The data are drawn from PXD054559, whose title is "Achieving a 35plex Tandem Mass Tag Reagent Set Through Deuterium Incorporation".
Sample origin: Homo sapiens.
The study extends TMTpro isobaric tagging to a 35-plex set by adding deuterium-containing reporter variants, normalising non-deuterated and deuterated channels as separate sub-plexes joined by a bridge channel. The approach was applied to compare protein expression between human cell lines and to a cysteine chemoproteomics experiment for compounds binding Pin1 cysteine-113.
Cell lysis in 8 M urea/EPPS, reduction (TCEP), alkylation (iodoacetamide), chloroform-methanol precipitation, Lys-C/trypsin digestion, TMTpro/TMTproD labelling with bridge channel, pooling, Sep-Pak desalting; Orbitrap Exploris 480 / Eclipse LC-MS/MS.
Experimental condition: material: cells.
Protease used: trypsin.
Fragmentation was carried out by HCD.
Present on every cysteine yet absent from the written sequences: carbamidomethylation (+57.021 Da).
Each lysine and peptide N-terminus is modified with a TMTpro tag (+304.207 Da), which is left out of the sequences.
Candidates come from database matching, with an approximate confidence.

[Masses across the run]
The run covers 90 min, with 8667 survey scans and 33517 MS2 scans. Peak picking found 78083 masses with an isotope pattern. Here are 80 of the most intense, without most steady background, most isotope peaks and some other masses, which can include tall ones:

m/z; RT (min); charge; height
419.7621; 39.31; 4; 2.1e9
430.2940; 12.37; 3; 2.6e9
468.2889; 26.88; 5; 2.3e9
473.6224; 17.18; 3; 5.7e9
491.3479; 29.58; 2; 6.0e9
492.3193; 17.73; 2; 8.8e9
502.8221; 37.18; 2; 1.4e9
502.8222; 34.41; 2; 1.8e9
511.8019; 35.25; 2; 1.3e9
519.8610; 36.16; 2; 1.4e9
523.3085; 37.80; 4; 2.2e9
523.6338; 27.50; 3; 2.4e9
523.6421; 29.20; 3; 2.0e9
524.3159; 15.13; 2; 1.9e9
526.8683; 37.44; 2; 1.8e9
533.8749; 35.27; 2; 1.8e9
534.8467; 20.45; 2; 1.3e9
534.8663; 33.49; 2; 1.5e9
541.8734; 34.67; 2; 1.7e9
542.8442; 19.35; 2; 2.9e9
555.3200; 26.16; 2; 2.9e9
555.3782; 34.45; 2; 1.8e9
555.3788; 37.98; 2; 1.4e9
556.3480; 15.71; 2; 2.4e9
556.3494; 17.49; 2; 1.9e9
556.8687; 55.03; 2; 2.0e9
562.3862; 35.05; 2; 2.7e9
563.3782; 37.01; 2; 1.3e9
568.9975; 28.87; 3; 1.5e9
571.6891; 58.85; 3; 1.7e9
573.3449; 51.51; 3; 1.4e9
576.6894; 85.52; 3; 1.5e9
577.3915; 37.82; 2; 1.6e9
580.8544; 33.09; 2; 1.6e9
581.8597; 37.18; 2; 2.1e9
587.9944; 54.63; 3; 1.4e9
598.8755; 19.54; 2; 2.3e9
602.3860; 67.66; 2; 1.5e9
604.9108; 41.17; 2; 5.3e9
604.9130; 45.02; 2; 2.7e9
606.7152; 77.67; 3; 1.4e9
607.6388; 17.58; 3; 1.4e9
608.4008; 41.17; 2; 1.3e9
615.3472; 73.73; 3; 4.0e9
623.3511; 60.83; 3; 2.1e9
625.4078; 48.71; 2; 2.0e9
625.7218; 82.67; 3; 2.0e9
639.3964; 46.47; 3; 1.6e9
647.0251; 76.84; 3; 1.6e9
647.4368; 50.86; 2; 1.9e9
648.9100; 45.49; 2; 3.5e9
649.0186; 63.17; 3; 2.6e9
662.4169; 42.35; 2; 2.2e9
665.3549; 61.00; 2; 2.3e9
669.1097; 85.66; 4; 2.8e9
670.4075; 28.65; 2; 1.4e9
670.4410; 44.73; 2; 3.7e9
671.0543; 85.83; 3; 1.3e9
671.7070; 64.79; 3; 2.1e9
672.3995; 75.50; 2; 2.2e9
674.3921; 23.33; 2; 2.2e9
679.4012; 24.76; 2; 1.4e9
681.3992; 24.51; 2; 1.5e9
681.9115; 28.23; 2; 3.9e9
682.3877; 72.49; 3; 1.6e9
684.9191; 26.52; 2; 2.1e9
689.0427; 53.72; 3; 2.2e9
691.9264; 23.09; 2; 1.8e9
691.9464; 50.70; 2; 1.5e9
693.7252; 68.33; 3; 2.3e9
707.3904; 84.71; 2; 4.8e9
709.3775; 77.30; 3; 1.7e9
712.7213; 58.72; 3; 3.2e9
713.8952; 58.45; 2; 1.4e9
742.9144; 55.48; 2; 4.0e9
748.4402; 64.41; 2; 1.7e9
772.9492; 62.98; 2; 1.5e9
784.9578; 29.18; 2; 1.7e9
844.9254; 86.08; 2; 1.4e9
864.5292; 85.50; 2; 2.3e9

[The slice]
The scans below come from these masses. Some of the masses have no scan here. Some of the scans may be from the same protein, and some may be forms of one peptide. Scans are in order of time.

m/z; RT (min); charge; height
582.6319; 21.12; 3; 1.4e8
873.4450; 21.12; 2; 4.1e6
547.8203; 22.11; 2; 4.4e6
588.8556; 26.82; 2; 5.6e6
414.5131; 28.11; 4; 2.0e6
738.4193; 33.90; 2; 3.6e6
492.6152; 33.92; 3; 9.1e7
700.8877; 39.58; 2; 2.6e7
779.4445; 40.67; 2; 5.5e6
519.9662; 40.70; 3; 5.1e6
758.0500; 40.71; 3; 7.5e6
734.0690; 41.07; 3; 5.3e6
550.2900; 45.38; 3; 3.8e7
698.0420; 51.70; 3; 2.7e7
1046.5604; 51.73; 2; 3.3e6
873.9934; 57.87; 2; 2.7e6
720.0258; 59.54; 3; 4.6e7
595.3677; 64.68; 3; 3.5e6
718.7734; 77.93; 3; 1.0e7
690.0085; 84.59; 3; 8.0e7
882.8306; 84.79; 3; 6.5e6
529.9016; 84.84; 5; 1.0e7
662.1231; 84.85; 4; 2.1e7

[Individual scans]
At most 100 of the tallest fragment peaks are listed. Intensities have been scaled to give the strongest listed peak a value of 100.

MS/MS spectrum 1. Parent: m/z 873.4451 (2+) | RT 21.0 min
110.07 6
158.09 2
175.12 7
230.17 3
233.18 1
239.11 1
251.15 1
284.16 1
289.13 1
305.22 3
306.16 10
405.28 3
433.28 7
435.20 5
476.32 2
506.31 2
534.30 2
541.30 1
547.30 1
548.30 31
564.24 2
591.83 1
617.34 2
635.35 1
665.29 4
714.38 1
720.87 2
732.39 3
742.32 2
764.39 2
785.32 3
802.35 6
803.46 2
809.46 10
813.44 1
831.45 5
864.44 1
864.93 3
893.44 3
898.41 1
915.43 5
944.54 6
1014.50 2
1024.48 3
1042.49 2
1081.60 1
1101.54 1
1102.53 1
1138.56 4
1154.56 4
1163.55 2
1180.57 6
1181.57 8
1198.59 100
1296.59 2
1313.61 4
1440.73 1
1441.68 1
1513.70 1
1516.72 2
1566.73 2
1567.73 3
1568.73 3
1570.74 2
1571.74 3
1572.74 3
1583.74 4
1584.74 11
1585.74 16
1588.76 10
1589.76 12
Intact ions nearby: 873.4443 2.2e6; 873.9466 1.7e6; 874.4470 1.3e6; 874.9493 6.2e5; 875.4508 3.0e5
Peak identities: y1 +R (175.12); y2 +M (306.16); y3 +E (435.20); y4 +E (564.24); y5 +T (665.29); y6 +H (802.35); y7 +L (915.43); y8 +V (1014.50); y9 +S (1101.54); y10 +P (1198.59); y11 +D (1313.61); b1 +Q (433.28); b2 +D (548.30); b4 +PS (732.39); b5 +V (831.45); b6 +L (944.54); b7 +H (1081.60); b7(2+) (541.30); b8(2+) +T (591.83); b10 +EE (1440.73); b10(2+) (720.87); y1-NH3 (158.09); y2-NH3 (289.13); y6-NH3 (785.32); y7-NH3 (898.41); y10-H2O (1180.57); y10-NH3 (1181.57); y11-NH3 (1296.59); b4-H2O (714.38); b5-H2O (813.44); a1 (405.28); a5 (803.46); p-H2O(2+) (864.44); p-NH3(2+) (864.93); int. HT (239.11); int. LH (251.15); int. PSV (284.16); int. PSVLH (534.30); int. PSVLHT (635.35); imm H (110.07); whole tag (305.22)
Top hit: QDPSVLHTEEMR
Probability: 99%
Lower-ranked matches: n/a
Protein: Hsc70-interacting protein (ST13, P50502) (or a close relative)

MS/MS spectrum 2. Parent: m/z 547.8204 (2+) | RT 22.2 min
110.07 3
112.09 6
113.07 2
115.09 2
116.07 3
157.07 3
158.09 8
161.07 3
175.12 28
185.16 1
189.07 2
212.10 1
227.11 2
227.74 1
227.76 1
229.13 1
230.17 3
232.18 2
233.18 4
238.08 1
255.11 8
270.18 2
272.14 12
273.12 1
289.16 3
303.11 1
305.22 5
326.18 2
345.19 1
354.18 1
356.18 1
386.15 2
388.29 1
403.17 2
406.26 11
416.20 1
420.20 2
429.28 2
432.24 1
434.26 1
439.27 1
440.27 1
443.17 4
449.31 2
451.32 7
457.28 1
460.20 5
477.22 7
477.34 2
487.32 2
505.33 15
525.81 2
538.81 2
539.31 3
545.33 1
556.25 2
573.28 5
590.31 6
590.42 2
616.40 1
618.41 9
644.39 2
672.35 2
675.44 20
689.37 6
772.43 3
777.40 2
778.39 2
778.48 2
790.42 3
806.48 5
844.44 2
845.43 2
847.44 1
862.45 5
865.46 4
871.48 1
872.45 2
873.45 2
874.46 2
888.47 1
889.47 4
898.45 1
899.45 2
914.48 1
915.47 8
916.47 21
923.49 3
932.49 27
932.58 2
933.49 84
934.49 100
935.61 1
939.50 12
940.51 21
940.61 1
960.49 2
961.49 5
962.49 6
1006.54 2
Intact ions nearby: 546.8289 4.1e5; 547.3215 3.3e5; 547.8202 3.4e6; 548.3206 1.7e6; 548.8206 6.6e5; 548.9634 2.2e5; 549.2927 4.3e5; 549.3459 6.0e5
Peak identities: y1 +R (175.12); y2 +N (289.16); y3 +M (420.20); y4 +G (477.22); y5 +I (590.31); y6 +V (689.37); y6(2+) (345.19); b1 +T (406.26); b2 +V (505.33); b3 +I (618.41); b4 +G (675.44); b5 +M (806.48); y1-NH3 (158.09); y2-NH3 (272.14); y3-NH3 (403.17); y4-NH3 (460.20); y5-NH3 (573.28); y6-NH3 (672.35); b2-H2O (487.32); a2 (477.34); a3 (590.42); a5 (778.48); p-H2O(2+) (538.81); p-NH3(2+) (539.31); int. VIG (270.18); int. GMN (303.11); int. IGMN (416.20); imm R-NH3 (112.09); whole tag (305.22)
Top hit: TVIGMNR
Probability: 99%
Lower-ranked matches: n/a
Protein: Dedicator of cytokinesis protein 5 (DOCK5, Q9H7D0)

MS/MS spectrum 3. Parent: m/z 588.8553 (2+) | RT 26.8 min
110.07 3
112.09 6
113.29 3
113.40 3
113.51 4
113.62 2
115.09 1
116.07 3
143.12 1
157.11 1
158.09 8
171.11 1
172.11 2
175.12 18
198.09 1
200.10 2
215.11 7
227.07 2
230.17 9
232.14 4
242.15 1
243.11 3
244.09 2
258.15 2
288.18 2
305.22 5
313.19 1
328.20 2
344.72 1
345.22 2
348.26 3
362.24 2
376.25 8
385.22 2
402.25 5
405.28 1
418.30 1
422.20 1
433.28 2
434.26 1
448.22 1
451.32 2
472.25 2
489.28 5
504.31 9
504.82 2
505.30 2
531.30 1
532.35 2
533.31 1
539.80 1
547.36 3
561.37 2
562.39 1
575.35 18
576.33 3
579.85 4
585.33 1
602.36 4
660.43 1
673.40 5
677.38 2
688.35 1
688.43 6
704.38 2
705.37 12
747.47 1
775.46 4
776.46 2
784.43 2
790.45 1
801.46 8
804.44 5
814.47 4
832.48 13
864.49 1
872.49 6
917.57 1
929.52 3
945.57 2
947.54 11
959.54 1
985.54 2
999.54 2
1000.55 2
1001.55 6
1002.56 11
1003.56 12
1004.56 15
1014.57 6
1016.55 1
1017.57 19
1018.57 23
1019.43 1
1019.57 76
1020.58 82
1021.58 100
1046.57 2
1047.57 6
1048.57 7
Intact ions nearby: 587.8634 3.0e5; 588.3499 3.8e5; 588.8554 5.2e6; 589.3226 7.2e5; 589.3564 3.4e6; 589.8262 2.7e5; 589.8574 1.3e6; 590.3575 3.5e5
Peak identities: y1 +R (175.12); y2 +G (232.14); y3 +L (345.22); y4 +G (402.25); y5 +S (489.28); y6 +L (602.36); y7 +A (673.40); y8 +Q (801.46); b1 +A (376.25); b2 +Q (504.31); b3 +A (575.35); b4 +L (688.43); b5 +S (775.46); b6 +G (832.48); b7 +L (945.57); y1-H2O (157.11); y1-NH3 (158.09); y2-NH3 (215.11); y3-NH3 (328.20); y4-NH3 (385.22); y5-NH3 (472.25); y6-NH3 (585.33); y8-NH3 (784.43); b6-H2O (814.47); a1 (348.26); a3 (547.36); a4 (660.43); a5 (747.47); a7 (917.57); p-H2O(2+) (579.85); int. LSG (258.15); int. QAL (313.19); imm R-NH3 (112.09); whole tag (305.22)
Top hit: AQALSGLGR
Probability: 99%
Lower-ranked matches: n/a
Protein: LON peptidase N-terminal domain and RING finger protein 2 (LONRF2, Q1L5Z9)

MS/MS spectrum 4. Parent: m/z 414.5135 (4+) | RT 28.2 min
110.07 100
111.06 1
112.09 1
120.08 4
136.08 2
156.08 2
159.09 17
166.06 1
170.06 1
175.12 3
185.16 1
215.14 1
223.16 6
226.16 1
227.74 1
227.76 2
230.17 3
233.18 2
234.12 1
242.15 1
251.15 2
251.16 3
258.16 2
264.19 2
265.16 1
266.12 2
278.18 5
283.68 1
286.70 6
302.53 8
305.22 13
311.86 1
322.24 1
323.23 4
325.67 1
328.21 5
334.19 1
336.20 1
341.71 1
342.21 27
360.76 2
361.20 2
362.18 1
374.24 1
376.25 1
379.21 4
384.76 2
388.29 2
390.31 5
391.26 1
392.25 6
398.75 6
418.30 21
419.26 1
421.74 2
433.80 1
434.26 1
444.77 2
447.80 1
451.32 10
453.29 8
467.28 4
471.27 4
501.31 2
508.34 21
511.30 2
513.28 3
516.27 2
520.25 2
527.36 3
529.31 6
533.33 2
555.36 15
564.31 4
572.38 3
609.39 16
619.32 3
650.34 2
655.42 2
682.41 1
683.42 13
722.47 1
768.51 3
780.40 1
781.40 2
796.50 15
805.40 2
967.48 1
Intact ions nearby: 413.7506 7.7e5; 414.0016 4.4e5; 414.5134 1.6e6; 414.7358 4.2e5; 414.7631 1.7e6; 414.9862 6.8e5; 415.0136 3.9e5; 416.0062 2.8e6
Peak identities: y1 +K (451.32); y1(2+) (226.16); y2 +G (508.34); y3 +T (609.39); y4 +I (722.47); b1 +L (418.30); b2 +H (555.36); b2(2+) (278.18); b3 +Q (683.42); b3(2+) (342.21); b4 +L (796.50); b4(2+) (398.75); b5(2+) +H (467.28); b5(3+) (311.86); a1 (390.31); a2 (527.36); a3 (655.42); a4 (768.51); int. IT (215.14); int. LH-CO (223.16); int. LH (251.15); int. HQ (266.12); int. HQL (379.21); int. HQLH (516.27); imm H (110.07); whole tag (305.22)
Top hit: LHQLHITGK
Probability: 99%
Lower-ranked matches: n/a
Protein: Sterol regulatory element-binding protein 2 (SREBF2, Q12772)

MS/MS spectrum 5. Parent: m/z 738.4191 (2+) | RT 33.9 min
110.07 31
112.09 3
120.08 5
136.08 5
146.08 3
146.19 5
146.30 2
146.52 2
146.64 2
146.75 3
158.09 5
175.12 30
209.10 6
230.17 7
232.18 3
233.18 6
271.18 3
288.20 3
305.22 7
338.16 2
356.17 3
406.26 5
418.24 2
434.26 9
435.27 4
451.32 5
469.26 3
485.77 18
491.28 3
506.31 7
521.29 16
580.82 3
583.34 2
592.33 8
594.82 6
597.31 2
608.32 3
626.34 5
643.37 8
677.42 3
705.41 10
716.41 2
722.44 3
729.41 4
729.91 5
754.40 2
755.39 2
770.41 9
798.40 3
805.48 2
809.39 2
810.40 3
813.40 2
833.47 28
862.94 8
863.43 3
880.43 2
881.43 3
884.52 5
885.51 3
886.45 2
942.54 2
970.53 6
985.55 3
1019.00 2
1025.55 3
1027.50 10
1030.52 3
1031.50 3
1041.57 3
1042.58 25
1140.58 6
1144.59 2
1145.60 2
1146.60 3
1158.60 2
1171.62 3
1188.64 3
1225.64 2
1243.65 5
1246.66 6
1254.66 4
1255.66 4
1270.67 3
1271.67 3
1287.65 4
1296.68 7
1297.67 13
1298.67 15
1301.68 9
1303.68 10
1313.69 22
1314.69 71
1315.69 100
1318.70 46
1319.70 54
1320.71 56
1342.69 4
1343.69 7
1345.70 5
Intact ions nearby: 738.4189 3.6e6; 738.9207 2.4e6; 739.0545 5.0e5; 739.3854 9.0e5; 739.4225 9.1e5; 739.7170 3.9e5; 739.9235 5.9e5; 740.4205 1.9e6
Peak identities: y1 +R (175.12); y2 +L (288.20); y3 +F (435.27); y4 +A (506.31); y5 +H (643.37); y7 +LQ (884.52); y8 +T (985.55); y9 +G (1042.58); b1 +E (434.26); b2 +G (491.28); b3 +T (592.33); b4 +L (705.41); b5 +Q (833.47); b6 +H (970.53); b6(2+) (485.77); b7 +A (1041.57); b7(2+) (521.29); b8 +F (1188.64); b8(2+) (594.82); y1-NH3 (158.09); y2-NH3 (271.18); y3-NH3 (418.24); y5-NH3 (626.34); y6-NH3 (754.40); y9-NH3 (1025.55); b8-NH3 (1171.62); a1 (406.26); a4 (677.42); a5 (805.48); a6 (942.54); p-H2O(2+) (729.41); p-NH3(2+) (729.91); int. HAF (356.17); int. HAFL (469.26); imm H (110.07); imm R-NH3 (112.09); imm F (120.08); whole tag (305.22)
Top hit: EGTLQHAFLR
Probability: 99%
Lower-ranked matches: n/a
Protein: BOS complex subunit NCLN (NCLN, Q969V3)

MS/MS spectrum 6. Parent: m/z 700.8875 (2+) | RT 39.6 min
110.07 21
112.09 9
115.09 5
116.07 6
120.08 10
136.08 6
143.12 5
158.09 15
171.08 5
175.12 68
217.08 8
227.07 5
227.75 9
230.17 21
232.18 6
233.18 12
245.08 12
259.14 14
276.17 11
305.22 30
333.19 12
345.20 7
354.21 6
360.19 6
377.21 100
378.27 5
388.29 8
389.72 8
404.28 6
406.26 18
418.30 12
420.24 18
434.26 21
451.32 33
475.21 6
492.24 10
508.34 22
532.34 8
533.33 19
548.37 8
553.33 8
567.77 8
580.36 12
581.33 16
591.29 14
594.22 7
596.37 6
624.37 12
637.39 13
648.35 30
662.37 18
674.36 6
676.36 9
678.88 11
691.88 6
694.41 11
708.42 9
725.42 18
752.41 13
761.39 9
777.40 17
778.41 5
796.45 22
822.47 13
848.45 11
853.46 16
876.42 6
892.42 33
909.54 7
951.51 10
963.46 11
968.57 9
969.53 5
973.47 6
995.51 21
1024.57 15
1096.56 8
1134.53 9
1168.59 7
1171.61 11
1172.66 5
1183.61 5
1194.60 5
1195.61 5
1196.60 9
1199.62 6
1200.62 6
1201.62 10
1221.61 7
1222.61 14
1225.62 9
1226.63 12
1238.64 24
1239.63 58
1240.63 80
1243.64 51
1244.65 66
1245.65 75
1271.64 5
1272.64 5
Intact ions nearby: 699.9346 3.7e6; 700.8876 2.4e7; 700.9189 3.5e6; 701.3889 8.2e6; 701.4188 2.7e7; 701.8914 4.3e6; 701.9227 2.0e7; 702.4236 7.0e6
Peak identities: y1 +R (175.12); y2 +T (276.17); y3 +T (377.21); y4 +D (492.24); y6 +AL (676.36); y8 +AT (848.45); y9 +F (995.51); b1 +T (406.26); b2 +F (553.33); b3 +A (624.37); b4 +T (725.42); b5 +A (796.45); b6 +L (909.54); b7 +D (1024.57); y1-NH3 (158.09); y2-NH3 (259.14); y3-NH3 (360.19); y4-NH3 (475.21); a1 (378.27); a3 (596.37); p-H2O(2+) (691.88); imm R-NH3 (112.09); imm F (120.08); whole tag (305.22)
Top hit: TFATALDTTR
Probability: 99%
Lower-ranked matches: n/a
Protein: HAUS augmin-like complex subunit 8 (HAUS8, Q9BT25)

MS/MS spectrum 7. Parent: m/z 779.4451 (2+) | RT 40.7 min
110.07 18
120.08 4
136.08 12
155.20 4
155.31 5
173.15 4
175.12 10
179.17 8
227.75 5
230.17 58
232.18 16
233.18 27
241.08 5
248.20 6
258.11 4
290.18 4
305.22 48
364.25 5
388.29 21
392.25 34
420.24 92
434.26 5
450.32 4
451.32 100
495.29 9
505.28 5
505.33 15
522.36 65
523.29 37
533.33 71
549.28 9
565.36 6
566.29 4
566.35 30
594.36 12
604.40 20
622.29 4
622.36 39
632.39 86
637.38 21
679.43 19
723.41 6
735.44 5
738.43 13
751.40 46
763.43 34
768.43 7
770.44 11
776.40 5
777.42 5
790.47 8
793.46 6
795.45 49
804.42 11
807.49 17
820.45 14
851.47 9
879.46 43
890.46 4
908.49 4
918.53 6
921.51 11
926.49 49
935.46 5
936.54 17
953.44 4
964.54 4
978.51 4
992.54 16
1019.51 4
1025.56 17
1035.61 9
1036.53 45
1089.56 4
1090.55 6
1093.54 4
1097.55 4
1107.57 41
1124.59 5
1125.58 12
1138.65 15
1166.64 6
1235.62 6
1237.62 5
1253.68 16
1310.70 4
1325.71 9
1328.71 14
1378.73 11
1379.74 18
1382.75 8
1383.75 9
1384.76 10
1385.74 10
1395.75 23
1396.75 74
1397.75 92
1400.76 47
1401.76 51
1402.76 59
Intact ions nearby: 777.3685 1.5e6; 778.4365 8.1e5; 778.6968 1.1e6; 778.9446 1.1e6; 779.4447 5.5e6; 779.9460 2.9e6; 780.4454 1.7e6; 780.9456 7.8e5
Peak identities: y1 +K (451.32); y2 +A (522.36); y3 +D (637.38); y4 +T (738.43); y5 +G (795.45); y6 +M (926.49); y7 +V (1025.56); y8 +L (1138.65); b1 +D (420.24); b2 +L (533.33); b3 +V (632.39); b4 +M (763.43); b5 +G (820.45); b6 +T (921.51); b7 +D (1036.53); b8 +A (1107.57); y6-H2O (908.49); b8-H2O (1089.56); a1 (392.25); a2 (505.33); a3 (604.40); a4 (735.44); p-H2O(2+) (770.44); whole tag (305.22)
Top hit: DLVMGTDAK
Probability: 99%
Lower-ranked matches: n/a
Protein: Sterol regulatory element-binding protein 2 (SREBF2, Q12772)

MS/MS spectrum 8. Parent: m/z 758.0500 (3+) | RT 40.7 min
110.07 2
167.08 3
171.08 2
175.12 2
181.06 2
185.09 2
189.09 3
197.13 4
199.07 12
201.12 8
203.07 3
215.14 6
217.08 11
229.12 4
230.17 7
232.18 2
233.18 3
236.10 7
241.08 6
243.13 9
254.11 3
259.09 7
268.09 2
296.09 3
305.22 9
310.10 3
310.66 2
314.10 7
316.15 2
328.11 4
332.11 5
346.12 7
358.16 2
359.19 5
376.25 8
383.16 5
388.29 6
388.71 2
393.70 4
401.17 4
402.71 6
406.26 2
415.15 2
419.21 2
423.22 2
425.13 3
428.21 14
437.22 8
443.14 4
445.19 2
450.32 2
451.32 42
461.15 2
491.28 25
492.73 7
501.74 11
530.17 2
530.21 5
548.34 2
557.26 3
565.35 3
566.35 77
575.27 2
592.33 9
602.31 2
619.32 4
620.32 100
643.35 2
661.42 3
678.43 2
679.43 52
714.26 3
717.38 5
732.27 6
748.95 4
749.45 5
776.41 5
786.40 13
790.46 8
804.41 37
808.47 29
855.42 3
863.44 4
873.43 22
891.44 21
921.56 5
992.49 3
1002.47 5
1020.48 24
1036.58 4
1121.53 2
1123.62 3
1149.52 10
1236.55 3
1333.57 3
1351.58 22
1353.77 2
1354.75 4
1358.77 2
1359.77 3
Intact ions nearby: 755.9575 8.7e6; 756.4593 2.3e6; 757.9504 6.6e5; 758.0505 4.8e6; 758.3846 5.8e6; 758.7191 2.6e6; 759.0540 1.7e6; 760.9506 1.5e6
Peak identities: y1 +K (451.32); y2 +D (566.35); y3 +I (679.43); y4 +E (808.47); y5 +L (921.56); y6 +D (1036.58); y7 +S (1123.62); b1 +A (376.25); b2 +D (491.28); b3 +E (620.32); b4 +P (717.38); b5 +S (804.41); b6 +S (891.44); b7 +E (1020.48); b8 +E (1149.52); b9 +S (1236.55); b10 +D (1351.58); y2-H2O (548.34); y3-H2O (661.42); y4-H2O (790.46); b3-H2O (602.31); b5-H2O (786.40); b6-H2O (873.43); b7-H2O (1002.47); b10-H2O (1333.57); a3 (592.33); a5 (776.41); a6 (863.44); a7 (992.49); a8 (1121.53); int. PS-H2O (167.08); int. PS (185.09); int. SE-CO (189.09); int. SE-H2O (199.07); int. DL-CO (201.12); int. SD (203.07); int. LE-CO (215.14); int. SE (217.08); int. DL (229.12); int. EE-H2O (241.08); int. LE (243.13); int. EE (259.09); int. ESD-H2O (314.10); int. SDL (316.15); int. SEE-H2O (328.11); int. ESD (332.11); int. SEE (346.12); int. DLE (358.16); int. EPSS (401.17); int. ESDL (445.19); int. EESD (461.15); int. PSSEE (530.21); whole tag (305.22)
Top hit: ADEPSSEESDLEIDK
Probability: 99%
Lower-ranked matches: n/a
Protein: Hsc70-interacting protein (ST13, P50502) (or a close relative)

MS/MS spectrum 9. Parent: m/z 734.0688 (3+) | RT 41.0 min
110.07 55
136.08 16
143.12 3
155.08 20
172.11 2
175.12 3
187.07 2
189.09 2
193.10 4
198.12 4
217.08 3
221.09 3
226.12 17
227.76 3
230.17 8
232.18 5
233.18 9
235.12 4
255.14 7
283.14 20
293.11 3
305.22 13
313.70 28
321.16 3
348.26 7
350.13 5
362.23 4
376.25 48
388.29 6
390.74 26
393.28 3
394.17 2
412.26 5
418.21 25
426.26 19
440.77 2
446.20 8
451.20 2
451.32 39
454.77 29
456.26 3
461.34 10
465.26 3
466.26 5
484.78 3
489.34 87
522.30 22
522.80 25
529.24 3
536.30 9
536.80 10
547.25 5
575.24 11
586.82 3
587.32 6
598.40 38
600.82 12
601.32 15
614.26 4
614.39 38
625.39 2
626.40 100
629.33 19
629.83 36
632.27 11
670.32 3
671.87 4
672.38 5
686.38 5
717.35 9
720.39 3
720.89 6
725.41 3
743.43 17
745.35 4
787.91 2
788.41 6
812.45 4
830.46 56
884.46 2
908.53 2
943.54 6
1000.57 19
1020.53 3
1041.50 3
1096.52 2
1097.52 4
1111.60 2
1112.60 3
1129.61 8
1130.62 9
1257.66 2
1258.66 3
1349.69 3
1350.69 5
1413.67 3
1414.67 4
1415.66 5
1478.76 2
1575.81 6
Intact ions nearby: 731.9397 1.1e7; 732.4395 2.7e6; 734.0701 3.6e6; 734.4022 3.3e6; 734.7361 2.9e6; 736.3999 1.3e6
Peak identities: y1 +K (451.32); y2 +Y (614.39); y3 +E (743.43); y4 +S (830.46); y5 +I (943.54); y6 +G (1000.57); y7 +E (1129.61); y9 +GY (1349.69); y12(2+) +PGA (787.91); b1 +A (376.25); b2 +I (489.34); b3 +H (626.40); b3(2+) (313.70); b4(2+) +P (362.23); b5(2+) +G (390.74); b6(2+) +A (426.26); b7 +G (908.53); b7(2+) (454.77); b8(2+) +Y (536.30); b9(2+) +E (600.82); b10 +G (1257.66); b10(2+) (629.33); y3-H2O (725.41); y4-H2O (812.45); y7-H2O (1111.60); b12-H2O(2+) (720.39); a1 (348.26); a2 (461.34); a3 (598.40); int. PG (155.08); int. EG (187.07); int. SE-CO (189.09); int. GY-CO (193.10); int. SE (217.08); int. GY (221.09); int. PGA (226.12); int. HP (235.12); int. PGAG (283.14); int. YE (293.11); int. GYE (350.13); int. PGAGY (446.20); int. PGAGYE (575.24); imm H (110.07); imm Y (136.08); whole tag (305.22); b8(2+) 13C (536.80); b9(2+) 13C (601.32); y7-H2O 13C (1112.60); y7 13C (1130.62); b10 13C (1258.66); y9 13C (1350.69)
Top hit: AIHPGAGYEGISEYK
Probability: 99%
Lower-ranked matches: n/a
Protein: Dedicator of cytokinesis protein 5 (DOCK5, Q9H7D0)

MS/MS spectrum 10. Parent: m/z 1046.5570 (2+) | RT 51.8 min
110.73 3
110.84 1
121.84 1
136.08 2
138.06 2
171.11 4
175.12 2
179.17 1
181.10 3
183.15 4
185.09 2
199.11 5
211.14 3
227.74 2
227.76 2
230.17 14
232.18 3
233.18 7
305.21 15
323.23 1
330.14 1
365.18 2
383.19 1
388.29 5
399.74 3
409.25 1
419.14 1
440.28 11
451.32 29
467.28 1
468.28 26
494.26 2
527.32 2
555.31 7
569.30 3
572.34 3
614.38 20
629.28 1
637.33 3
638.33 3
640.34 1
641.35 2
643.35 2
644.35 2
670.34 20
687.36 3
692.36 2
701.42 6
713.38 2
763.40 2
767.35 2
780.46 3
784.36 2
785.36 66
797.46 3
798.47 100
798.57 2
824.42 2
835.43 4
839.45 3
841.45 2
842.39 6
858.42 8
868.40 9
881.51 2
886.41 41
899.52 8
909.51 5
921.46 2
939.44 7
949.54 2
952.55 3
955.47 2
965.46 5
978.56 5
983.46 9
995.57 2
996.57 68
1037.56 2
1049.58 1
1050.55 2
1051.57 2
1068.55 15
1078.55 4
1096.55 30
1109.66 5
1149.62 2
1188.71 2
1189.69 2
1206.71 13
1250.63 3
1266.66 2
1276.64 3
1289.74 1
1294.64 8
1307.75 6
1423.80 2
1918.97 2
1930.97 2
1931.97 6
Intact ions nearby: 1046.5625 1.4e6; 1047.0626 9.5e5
Peak identities: y1 +K (451.32); y2 +Y (614.38); y3 +S (701.42); y4 +P (798.47); y5 +T (899.52); y6 +P (996.57); y7 +L (1109.66); y8 +P (1206.71); y9 +T (1307.75); b1 +Y (468.28); b2 +S (555.31); b3 +D (670.34); b4 +D (785.36); b5 +T (886.41); b6 +P (983.46); b7 +L (1096.55); b9 +PT (1294.64); y4-H2O (780.46); y5-H2O (881.51); y6-H2O (978.56); y8-NH3 (1189.69); y9-H2O (1289.74); b4-H2O (767.35); b5-H2O (868.40); b6-H2O (965.46); b7-H2O (1078.55); b9-H2O (1276.64); a1 (440.28); a2 (527.32); a5 (858.42); a6 (955.47); a7 (1068.55); a9 (1266.66); p-H2O(2+) (1037.56); int. TP-CO (171.11); int. TP-H2O (181.10); int. PL-CO (183.15); int. PS (185.09); int. TP (199.11); int. PL (211.14); int. PTPS (383.19); int. TPLP (409.25); int. SDDT (419.14); imm Y (136.08); whole tag (305.21)
Top hit: YSDDTPLPTPSYK
Probability: 99%
Lower-ranked matches: n/a
Protein: Pre-mRNA-splicing factor ATP-dependent RNA helicase PRP16 (DHX38, Q92620)

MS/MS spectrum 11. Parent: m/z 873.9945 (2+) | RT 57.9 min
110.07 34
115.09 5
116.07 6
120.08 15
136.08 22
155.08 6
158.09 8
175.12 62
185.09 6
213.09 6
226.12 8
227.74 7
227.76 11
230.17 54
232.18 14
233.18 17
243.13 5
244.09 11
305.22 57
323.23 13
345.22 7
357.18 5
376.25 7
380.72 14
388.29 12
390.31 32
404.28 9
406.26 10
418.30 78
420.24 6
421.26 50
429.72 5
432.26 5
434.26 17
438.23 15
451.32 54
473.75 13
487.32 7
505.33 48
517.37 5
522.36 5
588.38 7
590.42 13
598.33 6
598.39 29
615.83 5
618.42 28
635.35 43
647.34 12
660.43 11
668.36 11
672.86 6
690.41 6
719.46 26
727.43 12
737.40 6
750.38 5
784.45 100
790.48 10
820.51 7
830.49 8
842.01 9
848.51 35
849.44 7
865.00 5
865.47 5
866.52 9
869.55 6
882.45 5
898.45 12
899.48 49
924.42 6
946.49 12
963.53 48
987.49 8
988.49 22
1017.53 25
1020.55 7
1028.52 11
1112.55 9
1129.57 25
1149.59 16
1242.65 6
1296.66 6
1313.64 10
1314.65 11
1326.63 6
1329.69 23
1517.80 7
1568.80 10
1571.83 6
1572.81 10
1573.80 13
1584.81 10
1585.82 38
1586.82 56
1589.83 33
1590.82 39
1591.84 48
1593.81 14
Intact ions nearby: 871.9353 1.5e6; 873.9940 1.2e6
Peak identities: y1 +K (451.32); y2 +F (598.39); y3 +E (727.43); y4 +G (784.45); y5 +N[Deamidated] (899.48); y6 +E (1028.52); y7 +T (1129.57); y8 +I (1242.65); y9 +S (1329.69); b1 +L (418.30); b2 +S (505.33); b3 +I (618.42); b4 +T (719.46); b5 +E (848.51); b6 +N[Deamidated] (963.53); b7 +G (1020.55); b8 +E (1149.59); b9 +F (1296.66); y5-NH3 (882.45); y7-NH3 (1112.55); b2-H2O (487.32); b5-H2O (830.49); a1 (390.31); a3 (590.42); a5 (820.51); imm F (120.08); whole tag (305.22)
Top hit: LSITEN[Deamidated]GEFK
Probability: 99%
Lower-ranked matches: n/a
Protein: Ras GTPase-activating protein nGAP (RASAL2, Q9UJF2)

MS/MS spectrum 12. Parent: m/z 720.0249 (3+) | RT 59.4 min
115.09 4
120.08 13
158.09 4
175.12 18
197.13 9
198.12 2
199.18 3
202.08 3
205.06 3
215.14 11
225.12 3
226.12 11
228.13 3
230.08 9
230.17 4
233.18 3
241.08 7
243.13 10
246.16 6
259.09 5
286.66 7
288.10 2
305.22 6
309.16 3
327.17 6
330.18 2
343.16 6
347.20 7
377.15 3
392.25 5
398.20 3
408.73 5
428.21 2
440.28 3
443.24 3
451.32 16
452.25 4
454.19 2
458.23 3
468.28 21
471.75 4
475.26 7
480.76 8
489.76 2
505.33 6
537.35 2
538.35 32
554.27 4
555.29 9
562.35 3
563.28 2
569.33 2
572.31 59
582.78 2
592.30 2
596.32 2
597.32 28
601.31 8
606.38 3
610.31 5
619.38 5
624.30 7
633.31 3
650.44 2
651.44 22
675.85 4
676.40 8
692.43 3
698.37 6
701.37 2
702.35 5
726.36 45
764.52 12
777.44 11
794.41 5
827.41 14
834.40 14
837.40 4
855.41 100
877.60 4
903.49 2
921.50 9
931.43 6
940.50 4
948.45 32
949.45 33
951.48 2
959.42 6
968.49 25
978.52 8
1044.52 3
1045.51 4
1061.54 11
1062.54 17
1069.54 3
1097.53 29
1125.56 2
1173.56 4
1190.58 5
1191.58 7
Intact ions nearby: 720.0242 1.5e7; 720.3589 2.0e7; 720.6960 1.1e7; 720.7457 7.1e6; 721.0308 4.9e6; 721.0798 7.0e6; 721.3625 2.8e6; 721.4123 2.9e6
Peak identities: y1 +R (175.12); y2 +A (246.16); y3 +T (347.20); y4 +Q (475.26); y5 +P (572.31); y5(2+) (286.66); y8 +NDF (948.45); y9 +I (1061.54); y10 +E (1190.58); b1 +Y (468.28); b2 +E (597.32); b3 +E (726.36); b4 +E (855.41); b5 +L (968.49); b6 +E (1097.53); y1-NH3 (158.09); y3-NH3 (330.18); y4-NH3 (458.23); y5-NH3 (555.29); y6-H2O (701.37); y6-NH3 (702.35); y8-NH3 (931.43); y9-NH3 (1044.52); b4-H2O (837.40); a1 (440.28); a2 (569.33); a3 (698.37); a4 (827.41); a5 (940.50); a6 (1069.54); int. PQ-CO (198.12); int. ND-CO (202.08); int. EL-CO (215.14); int. EL-H2O (225.12); int. PQ (226.12); int. IN (228.13); int. ND (230.08); int. EE-H2O (241.08); int. EL (243.13); int. EE (259.09); int. PQT-H2O (309.16); int. PQT (327.17); int. IND (343.16); int. NDF (377.15); int. PQTA (398.20); imm F (120.08); whole tag (305.22); y8 13C (949.45); y9-NH3 13C (1045.51)
Top hit: YEEELEINDFPQTAR
Probability: 99%
Lower-ranked matches: n/a
Protein: Probable ATP-dependent RNA helicase DDX46 (DDX46, Q7L014)

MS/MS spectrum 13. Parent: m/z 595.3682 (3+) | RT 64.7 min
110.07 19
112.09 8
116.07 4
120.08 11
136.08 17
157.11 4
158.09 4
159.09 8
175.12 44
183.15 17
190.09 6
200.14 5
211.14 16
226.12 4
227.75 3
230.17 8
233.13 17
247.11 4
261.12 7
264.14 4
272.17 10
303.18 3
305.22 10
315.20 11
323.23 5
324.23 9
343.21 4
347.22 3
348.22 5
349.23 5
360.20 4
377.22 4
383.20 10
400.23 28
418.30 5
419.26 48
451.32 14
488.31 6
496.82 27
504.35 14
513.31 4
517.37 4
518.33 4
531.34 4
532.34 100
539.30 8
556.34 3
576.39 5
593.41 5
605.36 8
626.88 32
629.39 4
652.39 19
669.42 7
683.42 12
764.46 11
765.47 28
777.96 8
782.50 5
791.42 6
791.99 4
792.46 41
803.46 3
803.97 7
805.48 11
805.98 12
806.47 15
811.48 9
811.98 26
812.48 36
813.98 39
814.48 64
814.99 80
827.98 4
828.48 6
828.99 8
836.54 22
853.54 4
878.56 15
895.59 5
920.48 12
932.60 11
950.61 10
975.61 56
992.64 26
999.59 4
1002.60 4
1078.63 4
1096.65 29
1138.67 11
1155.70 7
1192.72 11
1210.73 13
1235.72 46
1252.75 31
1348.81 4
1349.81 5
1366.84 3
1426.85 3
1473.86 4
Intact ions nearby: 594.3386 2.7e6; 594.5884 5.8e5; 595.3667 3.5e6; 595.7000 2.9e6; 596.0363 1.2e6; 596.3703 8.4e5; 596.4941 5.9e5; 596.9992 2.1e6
Peak identities: y1 +R (175.12); y2 +Q (303.18); y3 +P (400.23); y4 +R (556.34); y5 +L (669.42); y6 +I (782.50); y7 +L (895.59); y8 +P (992.64); y8(2+) (496.82); y9 +Y (1155.70); y10 +P (1252.75); y10(2+) (626.88); y11(2+) +L (683.42); b1 +N (419.26); b2 +L (532.34); b3 +P (629.39); b4 +Y (792.46); b6 +PL (1002.60); y1-H2O (157.11); y1-NH3 (158.09); y3-NH3 (383.20); y4-NH3 (539.30); y5-NH3 (652.39); y6-NH3 (765.47); y7-NH3 (878.56); y8-NH3 (975.61); y8-NH3(2+) (488.31); y9-NH3 (1138.67); y10-NH3 (1235.72); y11-NH3 (1348.81); a2 (504.35); a4 (764.46); int. LP-CO (183.15); int. LP (211.14); int. PQ (226.12); int. PY-CO (233.13); int. PY (261.12); int. PLI (324.23); int. PLILR (593.41); imm R-NH3 (112.09); imm Y (136.08); whole tag (305.22); y11-NH3 13C (1349.81)
Top hit: NLPYPLILRPQR
Probability: 99%
Lower-ranked matches: n/a
Protein: Cytosolic phospholipase A2 (PLA2G4A, P47712)

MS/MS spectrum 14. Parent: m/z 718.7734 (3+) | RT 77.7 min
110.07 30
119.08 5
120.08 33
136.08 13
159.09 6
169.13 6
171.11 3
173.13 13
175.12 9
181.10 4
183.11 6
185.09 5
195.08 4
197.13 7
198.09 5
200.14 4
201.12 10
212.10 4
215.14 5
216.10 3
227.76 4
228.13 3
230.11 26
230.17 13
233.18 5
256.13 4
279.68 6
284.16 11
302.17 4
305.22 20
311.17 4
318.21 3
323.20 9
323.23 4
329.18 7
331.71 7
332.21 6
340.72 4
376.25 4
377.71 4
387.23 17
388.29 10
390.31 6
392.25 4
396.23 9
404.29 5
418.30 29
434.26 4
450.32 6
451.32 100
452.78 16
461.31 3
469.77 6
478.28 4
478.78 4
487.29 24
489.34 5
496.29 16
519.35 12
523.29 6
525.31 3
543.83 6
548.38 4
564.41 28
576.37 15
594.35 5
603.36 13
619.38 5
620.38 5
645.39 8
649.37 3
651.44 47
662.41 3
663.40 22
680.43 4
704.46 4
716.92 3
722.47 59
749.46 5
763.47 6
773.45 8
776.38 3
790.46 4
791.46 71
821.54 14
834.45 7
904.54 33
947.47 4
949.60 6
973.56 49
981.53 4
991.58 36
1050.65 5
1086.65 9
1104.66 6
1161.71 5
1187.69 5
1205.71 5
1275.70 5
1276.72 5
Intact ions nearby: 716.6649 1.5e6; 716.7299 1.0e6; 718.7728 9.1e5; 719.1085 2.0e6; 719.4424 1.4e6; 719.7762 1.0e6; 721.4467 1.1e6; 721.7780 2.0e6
Peak identities: y1 +K (451.32); y2 +I (564.41); y3 +S (651.44); y4 +A (722.47); y5 +V (821.54); y6 +Q (949.60); y7 +T (1050.65); b1 +L (418.30); b2 +T (519.35); b3 +G (576.37); b4 +S (663.40); b5 +Q (791.46); b6 +L (904.54); b7 +S (991.58); b8 +I (1104.66); b9 +T (1205.71); y4-H2O (704.46); b4-H2O (645.39); b5-H2O (773.45); b7-H2O (973.56); b8-H2O (1086.65); b9-H2O (1187.69); a1 (390.31); a3 (548.38); a5 (763.47); int. VA (171.11); int. LS-CO (173.13); int. LS-H2O (183.11); int. IT-H2O (197.13); int. SQ-H2O (198.09); int. QV-CO (200.14); int. LS (201.12); int. TQ-H2O (212.10); int. IT (215.14); int. SQ (216.10); int. QV (228.13); int. TQ (230.11); int. SIT-H2O (284.16); int. SIT (302.17); int. SQL-H2O (311.17); int. SQL (329.18); whole tag (305.22)
Top hit: LTGSQLSITQVASIK
Probability: 99%
Lower-ranked matches: n/a
Protein: Ras GTPase-activating protein nGAP (RASAL2, Q9UJF2)

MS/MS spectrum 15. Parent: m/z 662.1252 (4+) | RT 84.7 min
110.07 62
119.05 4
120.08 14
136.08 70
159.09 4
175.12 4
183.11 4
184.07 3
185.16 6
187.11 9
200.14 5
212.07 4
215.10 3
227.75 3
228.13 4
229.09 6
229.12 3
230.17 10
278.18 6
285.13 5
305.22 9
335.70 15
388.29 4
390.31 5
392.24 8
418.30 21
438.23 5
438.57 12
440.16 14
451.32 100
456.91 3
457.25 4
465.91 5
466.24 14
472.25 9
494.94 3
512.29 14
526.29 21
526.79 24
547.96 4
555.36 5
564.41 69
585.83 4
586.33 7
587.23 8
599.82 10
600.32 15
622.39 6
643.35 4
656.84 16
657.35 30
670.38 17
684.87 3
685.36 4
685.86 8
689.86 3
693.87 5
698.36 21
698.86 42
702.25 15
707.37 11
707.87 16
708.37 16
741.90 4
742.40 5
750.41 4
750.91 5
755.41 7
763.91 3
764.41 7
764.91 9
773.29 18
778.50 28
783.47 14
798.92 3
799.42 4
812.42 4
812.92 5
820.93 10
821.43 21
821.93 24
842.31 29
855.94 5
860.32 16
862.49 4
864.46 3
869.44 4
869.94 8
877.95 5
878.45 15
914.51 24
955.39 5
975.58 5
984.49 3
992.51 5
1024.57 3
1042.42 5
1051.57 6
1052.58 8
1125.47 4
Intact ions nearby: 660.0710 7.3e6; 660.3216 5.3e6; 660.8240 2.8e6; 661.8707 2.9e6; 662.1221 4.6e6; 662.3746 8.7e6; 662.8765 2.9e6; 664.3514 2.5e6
Peak identities: y1 +K (451.32); y2 +I (564.41); y4 +DV (778.50); b1 +L (418.30); b2 +H (555.36); b2(2+) (278.18); b3 +D (670.38); b3(2+) (335.70); b4 +L (783.47); b4(2+) (392.24); b5 +M (914.51); b6 +H (1051.57); b6(2+) (526.29); b7(2+) +F (599.82); b8(2+) +N (656.84); b8(3+) (438.23); b9(2+) +T (707.37); b10(2+) +L (763.91); b11(2+) +N (820.93); b12(2+) +N (877.95); b9-H2O(2+) (698.36); b11-NH3(2+) (812.42); b12-NH3(2+) (869.44); a1 (390.31); int. DV-CO (187.11); int. LN-CO (200.14); int. DV (215.10); int. LN (228.13); int. NN (229.09); int. DL (229.12); int. HF (285.13); imm H (110.07); imm F (120.08); whole tag (305.22); b6(2+) 13C (526.79); b9(2+) 13C (707.87); b9(2+) 13C2 (708.37); b11-NH3(2+) 13C (812.92); b6 13C (1052.58)
Top hit: LHDLMHFNTLNNIDVIK
Probability: 99%
Lower-ranked matches: n/a
Protein: Cytosolic phospholipase A2 (PLA2G4A, P47712)

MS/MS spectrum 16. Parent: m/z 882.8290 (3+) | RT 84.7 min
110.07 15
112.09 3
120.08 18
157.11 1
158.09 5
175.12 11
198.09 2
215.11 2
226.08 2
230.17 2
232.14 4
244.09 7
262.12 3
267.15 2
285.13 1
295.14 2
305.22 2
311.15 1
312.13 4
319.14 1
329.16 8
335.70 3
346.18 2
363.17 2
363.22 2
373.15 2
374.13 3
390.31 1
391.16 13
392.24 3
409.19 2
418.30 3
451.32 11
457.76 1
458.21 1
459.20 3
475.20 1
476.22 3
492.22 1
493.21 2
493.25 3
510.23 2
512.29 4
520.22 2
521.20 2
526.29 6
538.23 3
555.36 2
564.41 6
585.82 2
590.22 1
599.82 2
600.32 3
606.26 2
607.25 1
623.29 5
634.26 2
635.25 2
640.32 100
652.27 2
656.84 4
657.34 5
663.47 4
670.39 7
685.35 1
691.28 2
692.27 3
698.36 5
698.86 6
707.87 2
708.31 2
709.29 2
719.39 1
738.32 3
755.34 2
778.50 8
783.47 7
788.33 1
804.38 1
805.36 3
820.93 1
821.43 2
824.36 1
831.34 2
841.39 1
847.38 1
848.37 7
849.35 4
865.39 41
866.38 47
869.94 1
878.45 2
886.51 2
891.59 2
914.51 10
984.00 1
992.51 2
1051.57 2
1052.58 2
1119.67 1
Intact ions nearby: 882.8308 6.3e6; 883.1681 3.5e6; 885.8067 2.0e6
Compared with scan 15, this peptide measures about 0.99 Da heavier. The peaks in common include scan 15's b4(2+), b5, b6, b6(2+), b7(2+), y1, y2 and y4. Moved by the same mass, divided by the ion's charge: scan 15's b8(2+) to 657.34, b9(2+) to 707.87, b11(2+) to 821.43, b12(2+) to 878.45.
Peak identities: y1 +K (451.32); y2 +I (564.41); y3 +V (663.47); y4 +D (778.50); y5 +I (891.59); y7 +NN (1119.67); b1 +L (418.30); b2 +H (555.36); b3 +D (670.39); b3(2+) (335.70); b4 +L (783.47); b4(2+) (392.24); b5 +M (914.51); b5(2+) (457.76); b6 +H (1051.57); b6(2+) (526.29); b7(2+) +F (599.82); b8(2+) +N[Deamidated] (657.34); b9(2+) +T (707.87); b11(2+) +LN (821.43); b12(2+) +N (878.45); b14(2+) +ID (992.51); b9-H2O(2+) (698.86); b12-NH3(2+) (869.94); b14-NH3(2+) (984.00); a1 (390.31); a5 (886.51); imm H (110.07); imm F (120.08); whole tag (305.22); b6 13C (1052.58)
Top hit: LHDLMHFN[Deamidated]TLNNIDVIK
Probability: 55%
Lower-ranked matches: LHDLMHFNTLNNIDVIK isolated at M+1 (confidence 35%); LHDLMHFNTLNN[Deamidated]IDVIK (confidence 5%)
Protein: Cytosolic phospholipase A2 (PLA2G4A, P47712)

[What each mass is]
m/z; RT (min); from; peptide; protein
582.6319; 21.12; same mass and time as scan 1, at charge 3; QDPSVLHTEEMR; ST13 (or a close relative)
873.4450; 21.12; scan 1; QDPSVLHTEEMR; ST13 (or a close relative)
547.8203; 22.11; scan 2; TVIGMNR; DOCK5
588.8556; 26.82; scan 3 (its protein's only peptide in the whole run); AQALSGLGR; LONRF2 (rests on one peptide)
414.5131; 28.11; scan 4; LHQLHITGK; SREBF2
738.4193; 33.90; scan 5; EGTLQHAFLR; NCLN
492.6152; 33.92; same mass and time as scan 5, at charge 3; EGTLQHAFLR; NCLN
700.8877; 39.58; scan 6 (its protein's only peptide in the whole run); TFATALDTTR; HAUS8 (rests on one peptide)
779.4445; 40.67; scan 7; DLVMGTDAK; SREBF2
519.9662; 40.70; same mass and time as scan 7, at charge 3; DLVMGTDAK; SREBF2
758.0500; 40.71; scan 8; ADEPSSEESDLEIDK; ST13 (or a close relative)
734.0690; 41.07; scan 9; AIHPGAGYEGISEYK; DOCK5
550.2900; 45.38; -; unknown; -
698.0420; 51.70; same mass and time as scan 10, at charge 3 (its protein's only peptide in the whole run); YSDDTPLPTPSYK; DHX38 (rests on one peptide)
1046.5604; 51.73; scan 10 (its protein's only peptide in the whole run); YSDDTPLPTPSYK; DHX38 (rests on one peptide)
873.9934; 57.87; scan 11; LSITEN[Deamidated]GEFK; RASAL2
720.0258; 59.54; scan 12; YEEELEINDFPQTAR; DDX46
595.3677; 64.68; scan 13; NLPYPLILRPQR; PLA2G4A
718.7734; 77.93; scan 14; LTGSQLSITQVASIK; RASAL2
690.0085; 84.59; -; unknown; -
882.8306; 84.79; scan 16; LHDLMHFN[Deamidated]TLNNIDVIK (modification uncertain); PLA2G4A
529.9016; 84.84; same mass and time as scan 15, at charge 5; LHDLMHFNTLNNIDVIK; PLA2G4A
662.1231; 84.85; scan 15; LHDLMHFNTLNNIDVIK; PLA2G4A

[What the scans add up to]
- Scans 1 and 8: 2 peptides of Hsc70-interacting protein (ST13, P50502). These scans cover residues 18-29 and 71-85 of its 369 residues. Each could also come from a close relative.
- Scans 2 and 9: 2 peptides of Dedicator of cytokinesis protein 5 (DOCK5, Q9H7D0). These scans cover residues 483-497 and 939-945 of its 1870 residues.
- Scans 4 and 7: 2 peptides of Sterol regulatory element-binding protein 2 (SREBF2, Q12772). These scans cover residues 355-363 and 673-681 of its 1141 residues.
- Scans 11 and 14: 2 peptides of Ras GTPase-activating protein nGAP (RASAL2, Q9UJF2). These scans cover residues 733-747 and 1126-1135 of its 1139 residues.
- Scans 13, 15 and 16: 2 peptides of Cytosolic phospholipase A2 (PLA2G4A, P47712). These scans cover residues 555-566 and 693-709 of its 749 residues.